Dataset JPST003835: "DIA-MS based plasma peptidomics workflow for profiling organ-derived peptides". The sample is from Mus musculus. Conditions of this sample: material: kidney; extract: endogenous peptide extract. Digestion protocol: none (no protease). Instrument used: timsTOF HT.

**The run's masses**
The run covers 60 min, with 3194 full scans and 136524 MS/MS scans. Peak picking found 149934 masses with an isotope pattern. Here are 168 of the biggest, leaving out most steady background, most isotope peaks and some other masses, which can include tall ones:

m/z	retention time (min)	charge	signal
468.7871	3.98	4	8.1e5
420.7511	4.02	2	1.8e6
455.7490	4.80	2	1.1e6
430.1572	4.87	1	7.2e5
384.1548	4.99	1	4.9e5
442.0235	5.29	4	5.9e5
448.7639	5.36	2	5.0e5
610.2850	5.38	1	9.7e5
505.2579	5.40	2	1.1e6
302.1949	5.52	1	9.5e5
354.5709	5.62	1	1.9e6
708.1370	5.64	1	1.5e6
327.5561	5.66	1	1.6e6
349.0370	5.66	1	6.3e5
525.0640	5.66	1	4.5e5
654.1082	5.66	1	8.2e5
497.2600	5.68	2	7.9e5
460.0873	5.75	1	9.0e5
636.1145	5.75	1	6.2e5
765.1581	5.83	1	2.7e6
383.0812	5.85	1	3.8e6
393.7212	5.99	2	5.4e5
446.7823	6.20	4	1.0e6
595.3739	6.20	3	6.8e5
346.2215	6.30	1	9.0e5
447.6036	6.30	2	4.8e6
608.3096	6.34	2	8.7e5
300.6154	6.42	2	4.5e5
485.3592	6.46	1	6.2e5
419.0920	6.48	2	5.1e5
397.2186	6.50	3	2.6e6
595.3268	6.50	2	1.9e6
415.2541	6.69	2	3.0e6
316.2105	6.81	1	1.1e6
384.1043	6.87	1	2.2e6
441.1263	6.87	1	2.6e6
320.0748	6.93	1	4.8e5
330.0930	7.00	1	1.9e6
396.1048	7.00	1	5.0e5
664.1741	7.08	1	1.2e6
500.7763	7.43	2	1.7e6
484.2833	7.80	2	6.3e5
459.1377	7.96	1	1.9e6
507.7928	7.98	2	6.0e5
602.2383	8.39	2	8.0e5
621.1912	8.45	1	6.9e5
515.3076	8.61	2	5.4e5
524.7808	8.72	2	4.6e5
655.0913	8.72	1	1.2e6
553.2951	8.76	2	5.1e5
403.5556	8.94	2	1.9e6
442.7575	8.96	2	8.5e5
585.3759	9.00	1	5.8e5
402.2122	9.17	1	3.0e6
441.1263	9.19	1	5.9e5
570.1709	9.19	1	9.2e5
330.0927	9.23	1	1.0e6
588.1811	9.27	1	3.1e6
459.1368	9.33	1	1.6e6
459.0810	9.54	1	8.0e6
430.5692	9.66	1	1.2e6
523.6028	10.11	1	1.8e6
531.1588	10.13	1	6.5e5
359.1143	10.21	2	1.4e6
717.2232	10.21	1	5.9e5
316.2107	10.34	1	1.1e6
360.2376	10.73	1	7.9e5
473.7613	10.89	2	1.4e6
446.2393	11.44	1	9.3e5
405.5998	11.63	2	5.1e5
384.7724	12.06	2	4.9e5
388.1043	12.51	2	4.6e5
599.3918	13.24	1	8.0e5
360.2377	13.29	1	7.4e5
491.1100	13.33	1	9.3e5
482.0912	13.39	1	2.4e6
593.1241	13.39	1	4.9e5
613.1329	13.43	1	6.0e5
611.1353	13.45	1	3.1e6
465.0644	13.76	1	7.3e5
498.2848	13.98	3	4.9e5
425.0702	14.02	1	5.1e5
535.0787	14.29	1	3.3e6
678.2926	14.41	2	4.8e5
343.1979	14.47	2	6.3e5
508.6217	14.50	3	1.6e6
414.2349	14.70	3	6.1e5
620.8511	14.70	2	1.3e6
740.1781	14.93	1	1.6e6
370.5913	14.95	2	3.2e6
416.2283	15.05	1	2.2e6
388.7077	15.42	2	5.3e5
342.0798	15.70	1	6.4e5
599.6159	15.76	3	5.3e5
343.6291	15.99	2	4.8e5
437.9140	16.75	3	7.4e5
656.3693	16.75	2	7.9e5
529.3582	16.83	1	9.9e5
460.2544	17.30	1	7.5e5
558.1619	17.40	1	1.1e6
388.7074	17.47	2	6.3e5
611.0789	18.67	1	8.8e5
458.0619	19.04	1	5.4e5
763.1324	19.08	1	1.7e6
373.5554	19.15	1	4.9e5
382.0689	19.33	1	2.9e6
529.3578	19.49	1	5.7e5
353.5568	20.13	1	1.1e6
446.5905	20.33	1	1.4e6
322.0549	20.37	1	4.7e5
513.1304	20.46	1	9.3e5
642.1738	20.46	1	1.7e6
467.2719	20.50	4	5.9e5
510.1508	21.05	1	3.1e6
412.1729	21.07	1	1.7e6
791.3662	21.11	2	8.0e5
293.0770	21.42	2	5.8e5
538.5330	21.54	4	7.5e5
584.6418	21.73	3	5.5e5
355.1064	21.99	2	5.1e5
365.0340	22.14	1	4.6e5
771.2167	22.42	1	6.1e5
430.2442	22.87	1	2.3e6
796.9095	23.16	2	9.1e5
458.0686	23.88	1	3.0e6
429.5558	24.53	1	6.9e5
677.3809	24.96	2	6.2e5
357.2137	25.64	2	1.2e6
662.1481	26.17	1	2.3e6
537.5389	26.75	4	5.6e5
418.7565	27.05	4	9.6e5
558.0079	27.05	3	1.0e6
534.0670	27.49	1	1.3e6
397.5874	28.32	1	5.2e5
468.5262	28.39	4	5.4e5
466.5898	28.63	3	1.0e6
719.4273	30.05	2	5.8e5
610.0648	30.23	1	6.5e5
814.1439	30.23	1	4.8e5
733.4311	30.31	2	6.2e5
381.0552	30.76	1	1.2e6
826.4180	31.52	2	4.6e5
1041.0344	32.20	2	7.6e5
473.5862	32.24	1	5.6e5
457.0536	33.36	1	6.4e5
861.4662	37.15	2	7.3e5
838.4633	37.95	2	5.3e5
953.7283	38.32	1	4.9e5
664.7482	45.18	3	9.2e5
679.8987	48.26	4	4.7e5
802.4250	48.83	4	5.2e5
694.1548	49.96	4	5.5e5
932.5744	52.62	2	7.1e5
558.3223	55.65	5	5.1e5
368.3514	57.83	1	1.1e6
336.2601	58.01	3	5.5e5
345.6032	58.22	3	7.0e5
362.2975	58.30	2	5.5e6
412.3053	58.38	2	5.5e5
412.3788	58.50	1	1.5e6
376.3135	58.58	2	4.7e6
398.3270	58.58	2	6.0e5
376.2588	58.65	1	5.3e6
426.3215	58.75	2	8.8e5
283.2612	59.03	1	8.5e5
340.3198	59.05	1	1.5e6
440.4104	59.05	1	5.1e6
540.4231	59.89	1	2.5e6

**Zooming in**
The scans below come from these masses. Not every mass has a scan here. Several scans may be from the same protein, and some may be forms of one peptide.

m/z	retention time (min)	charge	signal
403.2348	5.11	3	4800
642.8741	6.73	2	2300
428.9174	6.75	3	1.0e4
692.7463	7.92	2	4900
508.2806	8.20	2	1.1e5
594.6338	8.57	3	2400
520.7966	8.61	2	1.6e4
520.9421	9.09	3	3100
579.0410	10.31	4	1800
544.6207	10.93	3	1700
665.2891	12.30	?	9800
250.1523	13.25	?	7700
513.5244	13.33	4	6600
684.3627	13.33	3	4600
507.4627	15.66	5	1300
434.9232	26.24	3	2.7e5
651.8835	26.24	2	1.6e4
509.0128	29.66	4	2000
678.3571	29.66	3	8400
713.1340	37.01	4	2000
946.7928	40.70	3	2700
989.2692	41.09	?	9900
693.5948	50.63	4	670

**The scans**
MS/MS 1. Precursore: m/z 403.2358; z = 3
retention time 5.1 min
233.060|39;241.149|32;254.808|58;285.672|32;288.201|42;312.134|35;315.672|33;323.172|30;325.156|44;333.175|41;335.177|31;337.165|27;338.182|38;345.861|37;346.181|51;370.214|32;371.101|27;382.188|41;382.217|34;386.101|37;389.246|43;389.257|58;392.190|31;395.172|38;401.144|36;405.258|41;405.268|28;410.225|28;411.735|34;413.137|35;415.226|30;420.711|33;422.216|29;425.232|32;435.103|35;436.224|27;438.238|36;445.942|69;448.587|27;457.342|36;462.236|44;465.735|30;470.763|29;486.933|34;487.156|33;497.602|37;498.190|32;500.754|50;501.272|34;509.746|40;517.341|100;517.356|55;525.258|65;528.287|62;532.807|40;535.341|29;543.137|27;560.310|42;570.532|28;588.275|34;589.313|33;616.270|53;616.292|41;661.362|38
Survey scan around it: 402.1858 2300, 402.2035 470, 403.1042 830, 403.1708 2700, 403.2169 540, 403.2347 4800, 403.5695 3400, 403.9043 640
Match: AGRDKYKTLR (0.55)
Fragment annotation: {"y4": 517.341, "b5": 528.287, "b6^2+": 346.181, "y3": 389.246, "y2": 288.201, "y9-NH3^2+": 560.310, "b7^2+": 410.225}

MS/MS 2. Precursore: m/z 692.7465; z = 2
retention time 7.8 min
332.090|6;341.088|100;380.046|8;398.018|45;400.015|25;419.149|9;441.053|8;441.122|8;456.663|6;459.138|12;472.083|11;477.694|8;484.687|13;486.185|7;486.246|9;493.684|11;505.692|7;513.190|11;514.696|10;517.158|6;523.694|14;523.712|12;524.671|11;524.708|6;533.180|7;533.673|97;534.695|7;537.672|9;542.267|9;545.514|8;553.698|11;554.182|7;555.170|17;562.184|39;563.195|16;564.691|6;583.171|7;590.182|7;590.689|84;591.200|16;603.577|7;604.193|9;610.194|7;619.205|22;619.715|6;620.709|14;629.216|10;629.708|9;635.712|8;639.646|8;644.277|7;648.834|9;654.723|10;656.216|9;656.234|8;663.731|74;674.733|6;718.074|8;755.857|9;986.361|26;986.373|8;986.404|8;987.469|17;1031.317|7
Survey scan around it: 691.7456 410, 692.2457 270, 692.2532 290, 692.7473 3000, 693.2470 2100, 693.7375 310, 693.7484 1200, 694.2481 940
Match: none found

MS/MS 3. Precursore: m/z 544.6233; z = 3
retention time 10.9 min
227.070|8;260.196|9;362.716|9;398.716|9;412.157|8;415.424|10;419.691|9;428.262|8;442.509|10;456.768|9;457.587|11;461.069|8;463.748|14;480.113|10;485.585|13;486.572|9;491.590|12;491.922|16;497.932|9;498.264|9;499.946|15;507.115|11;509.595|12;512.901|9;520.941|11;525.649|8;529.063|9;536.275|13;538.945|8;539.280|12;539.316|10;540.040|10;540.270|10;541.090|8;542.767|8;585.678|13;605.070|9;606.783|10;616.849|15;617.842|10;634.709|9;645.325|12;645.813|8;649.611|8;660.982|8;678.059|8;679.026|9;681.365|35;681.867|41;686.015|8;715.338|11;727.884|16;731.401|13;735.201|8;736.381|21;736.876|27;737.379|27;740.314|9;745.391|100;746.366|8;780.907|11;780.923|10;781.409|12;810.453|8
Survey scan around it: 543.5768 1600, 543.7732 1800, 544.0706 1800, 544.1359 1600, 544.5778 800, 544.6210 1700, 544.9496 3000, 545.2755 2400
Match: AAQEDLEKTKEELK (0.90)
Fragment annotation: {"y12^2+": 745.391, "y11^2+ isotope": 681.867, "y11^2+": 681.365, "y12-NH3^2+ isotope": 737.379, "y12-NH3^2+": 736.876, "y12-H2O^2+": 736.381, "y10^2+": 616.849, "y13^2+ isotope": 781.409, "prec-NH3^3+ isotope": 539.280, "y13^2+": 780.907, "y13^3+": 520.941, "y2": 260.196, "b7-NH3": 740.314, "prec-NH3^3+": 538.945}

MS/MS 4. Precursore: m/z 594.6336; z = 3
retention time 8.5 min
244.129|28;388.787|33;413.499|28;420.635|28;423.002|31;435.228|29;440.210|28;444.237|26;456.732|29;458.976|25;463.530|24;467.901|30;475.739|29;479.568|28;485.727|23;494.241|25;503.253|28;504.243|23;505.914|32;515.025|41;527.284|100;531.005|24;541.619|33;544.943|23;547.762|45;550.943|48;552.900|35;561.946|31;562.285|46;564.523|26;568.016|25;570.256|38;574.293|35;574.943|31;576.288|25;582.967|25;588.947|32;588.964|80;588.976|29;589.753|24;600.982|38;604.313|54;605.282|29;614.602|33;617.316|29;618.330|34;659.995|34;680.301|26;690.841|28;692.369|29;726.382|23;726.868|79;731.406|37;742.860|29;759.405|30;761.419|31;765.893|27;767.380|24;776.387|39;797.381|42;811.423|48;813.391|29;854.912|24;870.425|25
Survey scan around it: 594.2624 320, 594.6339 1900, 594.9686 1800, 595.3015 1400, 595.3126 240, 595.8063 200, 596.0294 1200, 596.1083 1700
Match: SDKAFMSKQEGNKVVN (0.90)
Fragment annotation: {"y14^3+": 527.284, "prec-NH3^3+": 588.964, "y7": 759.405, "b11^2+": 605.282, "y11^2+": 617.316, "y8-H2O^2+": 435.228, "b9-H2O^2+": 503.253, "y12^2+": 690.841, "y8^2+": 444.237, "b6": 680.301, "y8-NH3": 870.425, "b14-NH3^2+": 767.380, "y13^2+": 726.382}

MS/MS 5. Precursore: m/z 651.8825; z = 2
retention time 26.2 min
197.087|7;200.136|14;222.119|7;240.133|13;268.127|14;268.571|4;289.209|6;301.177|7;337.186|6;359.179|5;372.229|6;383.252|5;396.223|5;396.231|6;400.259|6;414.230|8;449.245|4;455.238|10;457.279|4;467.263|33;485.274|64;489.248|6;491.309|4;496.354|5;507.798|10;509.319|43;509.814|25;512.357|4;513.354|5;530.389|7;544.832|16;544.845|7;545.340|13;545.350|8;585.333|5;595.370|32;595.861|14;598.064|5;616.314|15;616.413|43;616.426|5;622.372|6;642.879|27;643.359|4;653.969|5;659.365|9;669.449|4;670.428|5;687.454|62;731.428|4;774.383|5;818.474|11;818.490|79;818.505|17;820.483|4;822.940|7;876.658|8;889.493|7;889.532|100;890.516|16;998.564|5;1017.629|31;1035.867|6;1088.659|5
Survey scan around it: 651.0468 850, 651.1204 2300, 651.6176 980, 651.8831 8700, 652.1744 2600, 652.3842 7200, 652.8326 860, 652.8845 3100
Match: GDIKAMLGLTKR (0.90)
Fragment annotation: {"y8": 889.532, "y7": 818.490, "b5": 485.274, "y6": 687.454, "y9^2+": 509.319, "b5-H2O": 467.263, "y9": 1017.629, "prec-H2O^2+": 642.879, "b6": 616.314, "b3-H2O": 268.127, "internal-GLTK": 400.259, "b4-H2O": 396.223, "y6-NH3": 670.428, "y6-H2O": 669.449, "a5": 457.279}

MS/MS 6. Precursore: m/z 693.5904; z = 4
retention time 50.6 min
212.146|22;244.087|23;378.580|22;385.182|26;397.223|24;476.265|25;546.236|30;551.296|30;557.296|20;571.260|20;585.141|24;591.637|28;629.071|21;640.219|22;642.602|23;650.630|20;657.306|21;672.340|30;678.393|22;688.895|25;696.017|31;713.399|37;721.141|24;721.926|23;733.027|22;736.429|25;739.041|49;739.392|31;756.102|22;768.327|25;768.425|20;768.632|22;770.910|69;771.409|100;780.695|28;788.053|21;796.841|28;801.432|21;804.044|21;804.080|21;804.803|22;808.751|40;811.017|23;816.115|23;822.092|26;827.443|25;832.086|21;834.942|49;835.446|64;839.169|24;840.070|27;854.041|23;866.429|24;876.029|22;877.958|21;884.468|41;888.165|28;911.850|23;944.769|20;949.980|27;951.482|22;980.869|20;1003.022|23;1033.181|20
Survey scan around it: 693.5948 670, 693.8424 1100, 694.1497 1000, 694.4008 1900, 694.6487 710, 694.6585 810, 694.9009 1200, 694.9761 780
Match: EMSPLWEMVQDGIDLKSIKWTQH (0.90)
Fragment annotation: {"y13^2+ isotope": 771.409, "y13^2+": 770.910, "y14^2+ isotope": 835.446, "y14^2+": 834.942, "y15^2+": 884.468, "y20^3+": 808.751, "y12^2+": 713.399, "y16^2+": 949.980, "y3": 385.182, "y4": 571.260}

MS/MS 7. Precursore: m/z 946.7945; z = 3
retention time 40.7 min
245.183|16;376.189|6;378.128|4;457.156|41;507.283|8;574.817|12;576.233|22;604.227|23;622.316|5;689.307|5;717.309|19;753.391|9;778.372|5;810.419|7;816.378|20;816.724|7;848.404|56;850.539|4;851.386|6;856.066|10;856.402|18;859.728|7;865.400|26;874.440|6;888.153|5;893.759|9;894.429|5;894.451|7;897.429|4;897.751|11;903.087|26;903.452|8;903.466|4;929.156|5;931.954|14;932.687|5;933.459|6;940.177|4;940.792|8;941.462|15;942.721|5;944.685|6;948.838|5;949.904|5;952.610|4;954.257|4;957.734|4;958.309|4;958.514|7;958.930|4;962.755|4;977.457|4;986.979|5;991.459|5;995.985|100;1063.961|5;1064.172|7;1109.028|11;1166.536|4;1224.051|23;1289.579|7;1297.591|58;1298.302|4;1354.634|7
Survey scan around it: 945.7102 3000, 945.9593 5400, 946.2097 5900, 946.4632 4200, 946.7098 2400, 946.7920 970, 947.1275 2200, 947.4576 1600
Match: NYKPFDRILTEQNQDQPEDDFII (0.90)
Fragment annotation: {"b16^2+": 995.985, "b21^2+": 1297.591, "y7": 848.404, "internal-PEDD": 457.156, "b20^2+": 1224.051, "internal-PEDDF": 604.227, "internal-PEDDFI": 717.309, "y2": 245.183, "b15^2+": 931.954, "b18^2+": 1109.028, "b12^2+": 753.391, "b7-H2O": 903.452, "prec-H2O^3+": 940.792, "y4": 507.283, "b13^2+": 810.419, "b14^2+": 874.440, "internal-DFI": 376.189, "y5": 622.316, "b16-H2O^2+": 986.979, "internal-DDF": 378.128, "b19^2+": 1166.536}

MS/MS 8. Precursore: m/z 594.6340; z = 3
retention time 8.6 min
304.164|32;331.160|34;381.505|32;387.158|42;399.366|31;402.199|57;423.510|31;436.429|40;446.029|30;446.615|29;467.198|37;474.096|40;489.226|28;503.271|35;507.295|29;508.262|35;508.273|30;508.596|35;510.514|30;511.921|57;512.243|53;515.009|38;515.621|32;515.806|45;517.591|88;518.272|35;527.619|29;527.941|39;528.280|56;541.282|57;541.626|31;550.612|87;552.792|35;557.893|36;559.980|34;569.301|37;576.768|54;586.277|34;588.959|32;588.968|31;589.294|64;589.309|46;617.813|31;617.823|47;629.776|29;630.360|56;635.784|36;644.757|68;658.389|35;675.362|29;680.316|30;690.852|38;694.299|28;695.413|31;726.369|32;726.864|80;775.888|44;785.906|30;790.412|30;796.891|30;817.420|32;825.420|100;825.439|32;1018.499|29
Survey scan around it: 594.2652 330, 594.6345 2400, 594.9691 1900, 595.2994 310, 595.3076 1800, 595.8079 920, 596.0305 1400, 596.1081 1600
The same precursor as scan 4 and at about the same time. Shared peaks include scan 4's b6, y12^2+ and y13^2+.
Match: SDKAFMSKQEGNKVVN (0.99)
Fragment annotation: {"b15^2+": 825.420, "prec-NH3^3+ isotope": 589.294, "b4": 402.199, "y6": 630.360, "b10^2+": 576.768, "b9^2+": 512.243, "b14^2+": 775.888, "y12^2+": 690.852, "b3": 331.160, "prec-NH3^3+": 588.959, "y13^2+": 726.369, "y9^2+": 508.273, "b6": 680.316, "y14^2+": 790.412}

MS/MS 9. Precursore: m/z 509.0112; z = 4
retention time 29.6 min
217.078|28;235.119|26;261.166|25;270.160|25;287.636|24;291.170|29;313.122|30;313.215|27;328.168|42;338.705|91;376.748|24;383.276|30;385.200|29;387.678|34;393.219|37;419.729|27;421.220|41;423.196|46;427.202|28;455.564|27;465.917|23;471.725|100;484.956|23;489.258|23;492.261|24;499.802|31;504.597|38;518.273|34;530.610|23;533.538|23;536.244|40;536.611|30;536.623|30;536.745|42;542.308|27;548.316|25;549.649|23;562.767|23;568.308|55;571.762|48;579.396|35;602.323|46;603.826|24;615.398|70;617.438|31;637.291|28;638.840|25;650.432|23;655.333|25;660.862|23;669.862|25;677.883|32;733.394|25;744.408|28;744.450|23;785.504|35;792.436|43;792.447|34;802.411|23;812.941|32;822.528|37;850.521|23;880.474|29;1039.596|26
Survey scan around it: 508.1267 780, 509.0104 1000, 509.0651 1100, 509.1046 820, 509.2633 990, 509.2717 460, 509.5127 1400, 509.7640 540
Match: PHSPVHSEAEAVLRPLYM (0.99)
Fragment annotation: {"b9^2+": 471.725, "b11^2+": 571.762, "b6^2+": 328.168, "b10^2+ isotope": 536.745, "internal-HSPV": 421.220, "b10^2+": 536.244, "b5": 518.273, "y6": 792.447, "y2": 313.122, "b15^3+": 536.611, "b8-H2O^2+": 427.202, "b2": 235.119, "b6": 655.333, "b11-H2O^2+": 562.767}

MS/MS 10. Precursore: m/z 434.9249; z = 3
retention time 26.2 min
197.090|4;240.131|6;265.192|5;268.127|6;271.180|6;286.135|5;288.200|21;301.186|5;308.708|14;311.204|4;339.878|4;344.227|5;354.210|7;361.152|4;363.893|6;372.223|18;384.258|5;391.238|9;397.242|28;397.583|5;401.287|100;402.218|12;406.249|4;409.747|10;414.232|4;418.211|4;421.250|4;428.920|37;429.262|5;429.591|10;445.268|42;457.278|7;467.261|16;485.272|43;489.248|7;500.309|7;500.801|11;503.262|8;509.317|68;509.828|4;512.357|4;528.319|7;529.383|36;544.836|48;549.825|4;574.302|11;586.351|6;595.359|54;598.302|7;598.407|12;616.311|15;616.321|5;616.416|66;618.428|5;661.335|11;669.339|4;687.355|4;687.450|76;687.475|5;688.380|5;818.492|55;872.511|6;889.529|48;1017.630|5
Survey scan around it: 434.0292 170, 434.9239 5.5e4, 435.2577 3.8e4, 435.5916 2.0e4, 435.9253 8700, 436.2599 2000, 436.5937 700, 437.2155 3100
The same neutral mass as scan 5, at another charge and at about the same time. The peaks in common include scan 5's b5, b6, y6, y7, y8, y9 and y9^2+.
Match: GDIKAMLGLTKR (0.90)
Fragment annotation: {"y6": 687.450, "y9^2+": 509.317, "y7": 818.492, "y8": 889.529, "b5": 485.272, "y8^2+": 445.268, "prec-H2O^3+": 428.920, "b5-H2O": 467.261, "b6": 616.311, "y9-NH3^2+": 500.801, "y7^2+": 409.747, "b6-H2O": 598.302, "y9-H2O^2+": 500.309, "a5": 457.278, "b3-H2O": 268.127, "y8-NH3": 872.511, "y9": 1017.630, "b3": 286.135, "y6^2+": 344.227, "b4": 414.232, "y9^3+": 339.878}

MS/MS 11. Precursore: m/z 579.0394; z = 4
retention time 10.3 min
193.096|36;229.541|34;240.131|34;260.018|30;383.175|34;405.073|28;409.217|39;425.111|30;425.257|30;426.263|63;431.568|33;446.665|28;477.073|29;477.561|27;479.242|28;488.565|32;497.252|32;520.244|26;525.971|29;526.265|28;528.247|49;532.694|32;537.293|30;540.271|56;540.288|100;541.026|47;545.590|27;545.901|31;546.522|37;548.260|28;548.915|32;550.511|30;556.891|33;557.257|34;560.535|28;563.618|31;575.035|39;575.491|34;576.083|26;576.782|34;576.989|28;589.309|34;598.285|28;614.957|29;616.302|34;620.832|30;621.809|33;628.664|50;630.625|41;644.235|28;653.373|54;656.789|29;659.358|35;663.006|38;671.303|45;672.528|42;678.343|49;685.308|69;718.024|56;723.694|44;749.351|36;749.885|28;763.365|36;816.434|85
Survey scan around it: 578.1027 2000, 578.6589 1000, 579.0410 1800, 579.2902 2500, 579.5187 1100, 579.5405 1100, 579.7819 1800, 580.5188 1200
Match: GSNGDKRAPGDQGEKYIDLRH (0.90)
Fragment annotation: {"y4": 540.288, "y6": 816.434, "b14^2+": 685.308, "y5": 653.373, "b11^2+": 528.247, "y11-H2O^2+": 678.343, "y19^3+": 723.694, "b15^2+": 749.351, "y8^2+": 537.293, "y3": 425.257, "y10-H2O^2+": 620.832}

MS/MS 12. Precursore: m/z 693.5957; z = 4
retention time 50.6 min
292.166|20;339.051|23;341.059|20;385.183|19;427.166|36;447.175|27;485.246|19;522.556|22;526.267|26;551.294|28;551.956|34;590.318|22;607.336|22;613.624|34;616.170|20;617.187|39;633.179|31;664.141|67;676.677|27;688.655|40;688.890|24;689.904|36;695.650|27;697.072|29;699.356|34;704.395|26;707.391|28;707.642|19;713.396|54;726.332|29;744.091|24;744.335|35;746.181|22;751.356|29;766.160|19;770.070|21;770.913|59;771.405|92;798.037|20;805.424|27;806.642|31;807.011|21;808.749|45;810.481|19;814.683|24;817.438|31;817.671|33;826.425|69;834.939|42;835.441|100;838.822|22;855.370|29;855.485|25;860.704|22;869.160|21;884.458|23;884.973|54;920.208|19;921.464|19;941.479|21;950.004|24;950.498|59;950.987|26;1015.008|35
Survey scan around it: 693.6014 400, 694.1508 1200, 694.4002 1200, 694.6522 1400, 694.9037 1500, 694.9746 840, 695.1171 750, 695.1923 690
Same precursor as scan 6 and at about the same time. Shared peaks include that scan's y3, y12^2+, y13^2+, y14^2+ and y20^3+.
Match: EMSPLWEMVQDGIDLKSIKWTQH (0.90)
Fragment annotation: {"y14-NH3^2+": 826.425, "y13^2+": 770.913, "y12^2+": 713.396, "y20^3+": 808.749, "y14^2+": 834.939, "b4-H2O": 427.166, "b6": 744.335, "y5": 699.356, "b7-H2O": 855.370, "b6-H2O": 726.332, "y17^3+": 676.677, "y12-H2O^2+": 704.395, "internal-PLWE": 526.267, "y16-NH3^2+": 941.479, "y3": 385.183}

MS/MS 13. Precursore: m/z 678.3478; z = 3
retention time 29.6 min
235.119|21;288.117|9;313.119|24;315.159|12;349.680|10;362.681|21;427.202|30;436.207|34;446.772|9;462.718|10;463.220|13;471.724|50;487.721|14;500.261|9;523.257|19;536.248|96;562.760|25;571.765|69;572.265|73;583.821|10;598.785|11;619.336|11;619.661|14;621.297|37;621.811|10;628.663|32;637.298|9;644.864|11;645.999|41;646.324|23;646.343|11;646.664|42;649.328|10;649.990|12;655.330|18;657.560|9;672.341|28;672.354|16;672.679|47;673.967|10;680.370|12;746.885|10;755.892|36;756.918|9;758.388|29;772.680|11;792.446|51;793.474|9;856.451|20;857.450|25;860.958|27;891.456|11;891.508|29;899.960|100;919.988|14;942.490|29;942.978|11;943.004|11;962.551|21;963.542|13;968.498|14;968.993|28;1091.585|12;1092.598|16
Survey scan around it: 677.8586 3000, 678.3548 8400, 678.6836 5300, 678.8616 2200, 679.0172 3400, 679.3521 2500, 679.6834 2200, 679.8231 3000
The same neutral mass as scan 9, at another charge and at about the same time. Recurring here: that scan's b2, b6, b9^2+, b10^2+, b11^2+, y2 and y6.
Match: PHSPVHSEAEAVLRPLYM (0.99)
Fragment annotation: {"y16^2+": 899.960, "b10^2+": 536.248, "b11^2+ isotope": 572.265, "b11^2+": 571.765, "y6": 792.446, "b9^2+": 471.724, "prec-NH3^3+": 672.679, "y17^3+": 645.999, "b12^2+": 621.297, "b14^2+": 755.892, "b8^2+": 436.207, "b8-H2O^2+": 427.202, "b17^2+": 942.490, "y13^2+": 758.388, "y7": 891.508, "prec-H2O^3+": 672.341, "y17^2+ isotope": 968.993, "b16^2+": 860.958, "b11-H2O^2+": 562.760, "y2": 313.119, "y8": 962.551, "b2": 235.119, "b7-H2O^2+": 362.681, "y15^2+": 856.451, "y4": 523.257, "b6": 655.330, "y17^2+": 968.498, "y9": 1091.585, "y11^2+": 646.343, "y16-NH3^2+": 891.456, "b14-H2O^2+": 746.885, "b9-H2O^2+": 462.718, "b5-H2O": 500.261, "internal-SEA": 288.117}

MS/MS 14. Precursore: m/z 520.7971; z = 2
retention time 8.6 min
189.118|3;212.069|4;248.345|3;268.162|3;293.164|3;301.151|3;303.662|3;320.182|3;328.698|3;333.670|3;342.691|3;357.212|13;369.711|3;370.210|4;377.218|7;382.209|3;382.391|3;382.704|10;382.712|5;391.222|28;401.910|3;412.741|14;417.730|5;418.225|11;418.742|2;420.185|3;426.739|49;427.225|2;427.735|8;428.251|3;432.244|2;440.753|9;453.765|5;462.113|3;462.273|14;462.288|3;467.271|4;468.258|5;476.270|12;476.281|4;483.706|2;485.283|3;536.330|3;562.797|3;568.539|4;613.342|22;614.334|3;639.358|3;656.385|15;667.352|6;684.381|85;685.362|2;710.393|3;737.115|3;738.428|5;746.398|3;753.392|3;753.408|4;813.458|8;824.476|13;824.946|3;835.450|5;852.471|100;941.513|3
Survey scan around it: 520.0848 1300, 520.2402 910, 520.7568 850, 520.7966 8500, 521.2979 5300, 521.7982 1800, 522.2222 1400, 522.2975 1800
Match: VQRTQAPAVA (0.99)
Fragment annotation: {"b8": 852.471, "b6": 684.381, "b8^2+": 426.739, "b7^2+": 391.222, "b5": 613.342, "a6": 656.385, "y4": 357.212, "a8": 824.476, "b9^2+": 476.270, "b8-NH3^2+": 418.225, "b7-NH3^2+": 382.704, "y8": 813.458, "b6-NH3": 667.352, "b8-NH3": 835.450, "b8-H2O^2+": 417.730, "b4-NH3": 468.258, "b4-H2O": 467.271, "b6^2+": 342.691, "y5": 428.251, "b7-H2O^2+": 382.209, "y9": 941.513, "internal-TQA": 301.151, "b4": 485.283, "y7-H2O": 639.358}

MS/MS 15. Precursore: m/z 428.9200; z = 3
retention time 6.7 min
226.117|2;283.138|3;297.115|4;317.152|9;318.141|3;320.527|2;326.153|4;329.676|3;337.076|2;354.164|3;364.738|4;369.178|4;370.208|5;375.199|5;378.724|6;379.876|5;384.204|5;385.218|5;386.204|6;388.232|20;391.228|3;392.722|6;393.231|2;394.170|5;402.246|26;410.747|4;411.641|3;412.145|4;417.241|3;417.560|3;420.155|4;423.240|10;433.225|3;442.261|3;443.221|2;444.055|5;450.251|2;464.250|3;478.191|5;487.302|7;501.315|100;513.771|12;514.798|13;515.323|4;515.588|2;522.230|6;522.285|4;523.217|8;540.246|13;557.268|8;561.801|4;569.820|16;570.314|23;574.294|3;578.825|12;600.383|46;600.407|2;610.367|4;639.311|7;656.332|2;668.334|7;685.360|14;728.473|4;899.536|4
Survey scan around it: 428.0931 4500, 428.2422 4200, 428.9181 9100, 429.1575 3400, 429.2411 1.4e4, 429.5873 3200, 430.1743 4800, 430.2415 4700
Match: KQEGNKVVNRL (0.99)
Fragment annotation: {"y4": 501.315, "y5": 600.383, "y3": 402.246, "y10-NH3^2+": 570.314, "y10-H2O^2+": 569.820, "b6": 685.360, "y9^2+": 514.798, "b5-NH3": 540.246, "y10^2+": 578.825, "prec-NH3^3+": 423.240, "b5": 557.268, "b6-NH3": 668.334, "b3": 386.204, "b7^2+": 392.722, "b7-NH3^2+": 384.204, "y3-NH3": 385.218, "b3-NH3": 369.178, "y8": 899.536, "y6^2+": 364.738, "y6": 728.473, "b8^2+": 442.261, "b4": 443.221}

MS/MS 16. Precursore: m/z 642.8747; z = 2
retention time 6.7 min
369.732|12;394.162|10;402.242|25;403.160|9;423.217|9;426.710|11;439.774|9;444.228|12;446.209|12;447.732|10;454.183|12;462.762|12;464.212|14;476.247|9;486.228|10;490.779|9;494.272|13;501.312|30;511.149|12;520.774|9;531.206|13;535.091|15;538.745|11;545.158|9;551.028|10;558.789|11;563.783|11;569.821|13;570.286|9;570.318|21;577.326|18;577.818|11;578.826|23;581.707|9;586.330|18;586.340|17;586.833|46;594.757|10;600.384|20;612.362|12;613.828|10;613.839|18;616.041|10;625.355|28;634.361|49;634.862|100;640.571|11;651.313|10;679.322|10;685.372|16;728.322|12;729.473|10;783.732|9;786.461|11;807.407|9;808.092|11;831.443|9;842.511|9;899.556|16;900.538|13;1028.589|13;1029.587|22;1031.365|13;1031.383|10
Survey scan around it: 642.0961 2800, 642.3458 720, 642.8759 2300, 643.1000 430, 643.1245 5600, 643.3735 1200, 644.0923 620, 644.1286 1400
The same neutral mass as scan 15, in a different charge state and at about the same time. The peaks in common include scan 15's b6, y3, y4, y5, y8 and y10^2+.
Match: KQEGNKVVNRL (0.99)
Fragment annotation: {"prec-NH3^2+": 634.361, "y4": 501.312, "y3": 402.242, "y10^2+": 578.826, "y10-NH3^2+": 570.318, "y5": 600.384, "b10^2+": 577.326, "b6": 685.372, "y8": 899.556, "y9": 1028.589, "y10-H2O^2+": 569.821, "y7": 842.511}

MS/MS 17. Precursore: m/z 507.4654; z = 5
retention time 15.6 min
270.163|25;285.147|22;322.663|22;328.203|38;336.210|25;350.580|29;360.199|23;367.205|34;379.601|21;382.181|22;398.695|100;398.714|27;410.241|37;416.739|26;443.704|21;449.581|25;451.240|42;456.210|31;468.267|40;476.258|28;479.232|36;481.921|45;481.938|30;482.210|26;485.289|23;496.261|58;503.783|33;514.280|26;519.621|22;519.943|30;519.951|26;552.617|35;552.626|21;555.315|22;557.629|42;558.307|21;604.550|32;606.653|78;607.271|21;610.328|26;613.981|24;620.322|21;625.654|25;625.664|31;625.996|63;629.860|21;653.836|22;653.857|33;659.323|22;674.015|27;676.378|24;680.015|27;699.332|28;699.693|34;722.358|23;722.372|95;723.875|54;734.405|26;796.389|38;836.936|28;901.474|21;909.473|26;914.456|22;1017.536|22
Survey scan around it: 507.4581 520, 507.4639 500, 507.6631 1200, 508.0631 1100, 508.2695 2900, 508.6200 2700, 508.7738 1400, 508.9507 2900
Match: RGPQGYGFNLHSDKSRPGQYIR (0.90)
Fragment annotation: {"y12^2+": 722.372, "y15^3+": 606.653, "y16^3+ isotope": 625.996, "b5": 496.261, "y12^3+": 481.921, "y14^3+": 557.629, "a5": 468.267, "b5-NH3": 479.232, "y6^2+": 367.205, "y11^2+": 653.857, "y16^3+": 625.664, "b7-NH3": 699.332, "y17^3+": 680.015, "y10^2+": 610.328, "y13^3+ isotope": 519.951, "y15^2+": 909.473, "y13^3+": 519.621, "b6": 659.323}

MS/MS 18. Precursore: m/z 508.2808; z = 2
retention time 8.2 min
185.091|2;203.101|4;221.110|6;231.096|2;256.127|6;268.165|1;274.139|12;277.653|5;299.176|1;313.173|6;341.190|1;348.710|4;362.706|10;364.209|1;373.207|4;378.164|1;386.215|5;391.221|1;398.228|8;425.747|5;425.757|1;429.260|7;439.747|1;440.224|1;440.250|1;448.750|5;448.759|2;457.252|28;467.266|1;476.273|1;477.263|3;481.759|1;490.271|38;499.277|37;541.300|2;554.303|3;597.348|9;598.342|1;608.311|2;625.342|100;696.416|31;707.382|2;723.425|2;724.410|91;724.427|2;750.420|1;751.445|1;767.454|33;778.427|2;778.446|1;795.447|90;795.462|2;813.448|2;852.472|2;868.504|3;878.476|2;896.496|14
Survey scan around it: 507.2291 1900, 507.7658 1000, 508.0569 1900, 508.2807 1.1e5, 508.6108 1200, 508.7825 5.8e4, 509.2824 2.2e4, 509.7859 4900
Match: RTQAPAVATT (0.99)
Fragment annotation: {"b6": 625.342, "b7": 724.410, "b8": 795.447, "prec-H2O^2+": 499.277, "a8": 767.454, "a7": 696.416, "b4": 457.252, "b9": 896.496, "y3-H2O": 274.139, "b7^2+": 362.706, "a6": 597.348, "b8^2+": 398.228, "a4": 429.260, "b6^2+": 313.173, "y2": 221.110, "b9^2+": 448.750, "b5^2+": 277.653, "b3": 386.215, "y2-H2O": 203.101, "y4-H2O": 373.207, "b5": 554.303, "a9": 868.504, "b8-NH3": 778.427, "y6-H2O": 541.300, "b9-H2O": 878.476, "b6-NH3": 608.311, "b7-NH3": 707.382, "b4-NH3": 440.224, "y4": 391.221, "internal-PAV": 268.165, "internal-PAVAT": 440.250, "b9-H2O^2+": 439.747}

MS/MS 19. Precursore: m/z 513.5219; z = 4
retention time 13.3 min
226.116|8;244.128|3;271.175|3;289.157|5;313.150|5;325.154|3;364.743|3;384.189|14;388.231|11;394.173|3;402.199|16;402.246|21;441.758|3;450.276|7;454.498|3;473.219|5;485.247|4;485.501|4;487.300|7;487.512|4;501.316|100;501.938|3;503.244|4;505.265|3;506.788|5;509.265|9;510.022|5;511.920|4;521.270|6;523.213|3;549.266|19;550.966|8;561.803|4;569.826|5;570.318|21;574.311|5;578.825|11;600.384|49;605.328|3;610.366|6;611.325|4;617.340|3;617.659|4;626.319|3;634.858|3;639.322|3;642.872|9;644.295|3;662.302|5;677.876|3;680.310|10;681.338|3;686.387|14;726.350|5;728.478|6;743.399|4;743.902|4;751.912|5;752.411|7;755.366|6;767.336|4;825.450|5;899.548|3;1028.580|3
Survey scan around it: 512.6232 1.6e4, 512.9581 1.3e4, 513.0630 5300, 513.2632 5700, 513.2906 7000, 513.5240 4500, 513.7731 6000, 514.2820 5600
Compared with scan 8, this peptide measures about 269.18 Da heavier. Shared peaks include that scan's b4 and b6. Moved by the same mass, divided by the ion's charge: scan 8's y6 to 899.548 (y8 here), y9^2+ to 642.872 (y11^2+ here), y12^2+ to 825.450 (y14^2+ here).
Match: SDKAFMSKQEGNKVVNRL (0.99)
Fragment annotation: {"y4": 501.316, "y5": 600.384, "y3": 402.246, "y10-NH3^2+": 570.318, "b5": 549.266, "b4": 402.199, "y12^2+": 686.387, "b4-H2O": 384.189, "y10^2+": 578.825, "b6": 680.310, "prec-NH3^4+": 509.265, "y11^2+": 642.872, "y13^2+ isotope": 752.411, "y8^2+": 450.276, "y6": 728.478, "a5": 521.270, "y13^2+": 751.912, "y14^2+": 825.450, "b3-H2O": 313.150, "b12^2+": 662.302, "y10-H2O^2+": 569.826, "b13^2+": 726.350, "y15^3+": 574.311, "y13-NH3^2+ isotope": 743.902, "b7": 767.336, "b9-H2O^2+": 503.244, "y13-NH3^2+": 743.399, "y2-NH3": 271.175, "y8": 899.548, "y12-NH3^2+": 677.876, "y9": 1028.580, "y8-NH3^2+": 441.758, "internal-DK": 244.128, "y6^2+": 364.743}

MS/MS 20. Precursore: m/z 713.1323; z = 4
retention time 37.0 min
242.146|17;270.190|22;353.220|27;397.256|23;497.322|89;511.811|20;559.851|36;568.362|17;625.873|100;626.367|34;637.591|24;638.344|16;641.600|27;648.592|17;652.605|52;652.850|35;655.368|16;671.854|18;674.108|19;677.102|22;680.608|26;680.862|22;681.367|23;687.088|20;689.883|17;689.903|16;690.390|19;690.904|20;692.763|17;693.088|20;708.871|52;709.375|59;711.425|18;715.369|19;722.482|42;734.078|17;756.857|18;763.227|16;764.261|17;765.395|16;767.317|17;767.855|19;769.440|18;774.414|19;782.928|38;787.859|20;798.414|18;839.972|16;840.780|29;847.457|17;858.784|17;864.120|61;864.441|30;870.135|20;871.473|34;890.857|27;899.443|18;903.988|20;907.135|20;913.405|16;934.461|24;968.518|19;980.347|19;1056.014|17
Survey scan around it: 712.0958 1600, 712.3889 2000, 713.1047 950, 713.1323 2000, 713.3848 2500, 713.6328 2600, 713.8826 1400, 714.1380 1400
Match: LRLNPKAQTLDQWLEQHKGDFAQL (0.90)
Fragment annotation: {"b11^2+": 625.873, "b4": 497.322, "b22^3+": 864.120, "prec-NH3^4+": 708.871, "b13^2+": 782.928, "b6-NH3^2+": 353.220, "b7^2+": 397.256, "b2": 270.190, "b9^2+": 511.811, "b15^2+": 903.988, "b13-NH3^2+": 774.414, "y18-NH3^2+": 1056.014, "b10^2+": 568.362, "b18^3+": 734.078, "b12^2+": 689.903}

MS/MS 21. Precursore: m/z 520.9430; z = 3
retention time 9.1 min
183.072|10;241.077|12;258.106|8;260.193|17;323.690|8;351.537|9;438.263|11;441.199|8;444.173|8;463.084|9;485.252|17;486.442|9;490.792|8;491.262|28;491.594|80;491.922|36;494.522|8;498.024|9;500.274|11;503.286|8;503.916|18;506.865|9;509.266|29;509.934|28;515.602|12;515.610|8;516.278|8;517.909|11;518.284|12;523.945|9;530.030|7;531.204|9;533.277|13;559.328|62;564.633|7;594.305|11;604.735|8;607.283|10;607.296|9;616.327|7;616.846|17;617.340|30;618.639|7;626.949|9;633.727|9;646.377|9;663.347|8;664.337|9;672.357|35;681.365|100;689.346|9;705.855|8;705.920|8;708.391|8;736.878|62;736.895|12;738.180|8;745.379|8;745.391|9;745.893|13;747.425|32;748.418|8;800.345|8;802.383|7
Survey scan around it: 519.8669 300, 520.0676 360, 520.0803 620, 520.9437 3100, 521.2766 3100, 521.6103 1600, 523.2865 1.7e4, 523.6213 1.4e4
Relative to scan 3, this peptide measures about 71.04 Da lighter. Recurring here: that scan's y2, y10^2+, y11^2+ and y12^2+.
Match: AQEDLEKTKEELK (0.99)
Fragment annotation: {"y11^2+": 681.365, "y12-NH3^2+": 736.878, "y9^2+": 559.328, "y11-H2O^2+": 672.357, "y6": 747.425, "y2": 260.193, "y10^2+": 616.846, "y12^2+ isotope": 745.893, "y4": 518.284, "y7^2+": 438.263, "y4-H2O": 500.274, "y5": 646.377, "y12^2+": 745.391, "b4": 444.173, "y5^2+": 323.690}

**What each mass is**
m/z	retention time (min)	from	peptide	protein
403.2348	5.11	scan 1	AGRDKYKTLR (uncertain)	Rdx, if the peptide is right
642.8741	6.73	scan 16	KQEGNKVVNRL	Bglap (or a close relative)
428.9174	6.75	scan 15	KQEGNKVVNRL	Bglap (or a close relative)
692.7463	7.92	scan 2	no label	-
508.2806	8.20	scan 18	RTQAPAVATT	Rps2
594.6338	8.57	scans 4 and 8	SDKAFMSKQEGNKVVN	Bglap (or a close relative)
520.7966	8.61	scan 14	VQRTQAPAVA	Rps2
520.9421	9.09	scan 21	AQEDLEKTKEELK	Rdx
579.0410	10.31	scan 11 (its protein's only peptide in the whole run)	GSNGDKRAPGDQGEKYIDLRH	Mcam (rests on one peptide)
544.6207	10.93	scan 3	AAQEDLEKTKEELK	Rdx
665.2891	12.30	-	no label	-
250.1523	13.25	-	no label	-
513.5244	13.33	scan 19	SDKAFMSKQEGNKVVNRL	Bglap (or a close relative)
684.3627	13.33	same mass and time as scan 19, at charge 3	SDKAFMSKQEGNKVVNRL	Bglap (or a close relative)
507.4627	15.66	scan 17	RGPQGYGFNLHSDKSRPGQYIR	Nherf2
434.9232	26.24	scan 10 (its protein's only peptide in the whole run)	GDIKAMLGLTKR	Palb2 (rests on one peptide)
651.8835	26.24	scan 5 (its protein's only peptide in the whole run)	GDIKAMLGLTKR	Palb2 (rests on one peptide)
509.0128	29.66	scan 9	PHSPVHSEAEAVLRPLYM	Nfs1
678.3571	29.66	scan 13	PHSPVHSEAEAVLRPLYM	Nfs1
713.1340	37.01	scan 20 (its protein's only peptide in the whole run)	LRLNPKAQTLDQWLEQHKGDFAQL	Nmral1 (rests on one peptide)
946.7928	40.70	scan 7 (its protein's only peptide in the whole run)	NYKPFDRILTEQNQDQPEDDFII	Srgn (rests on one peptide)
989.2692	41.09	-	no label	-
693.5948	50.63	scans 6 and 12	EMSPLWEMVQDGIDLKSIKWTQH	Nfs1

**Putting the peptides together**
- Scans 3 and 21: 2 peptides of Radixin (Rdx, P26043). These scans cover residues 451-464 of its 583 residues. Scan 1 may belong here too.
- Scans 4, 8, 15, 16 and 19: 3 peptides of Osteocalcin (Bglap, P86546). These scans cover residues 30-47 of its 95 residues. Each could also come from a close relative.
- Scans 6, 9, 12 and 13: 2 peptides of Cysteine desulfurase (Nfs1, Q9Z1J3). These scans cover residues 46-63 and 437-459 of its 459 residues.
- Scans 14 and 18: 2 peptides of Small ribosomal subunit protein uS5 (Rps2, P25444). These scans cover residues 282-293 of its 293 residues.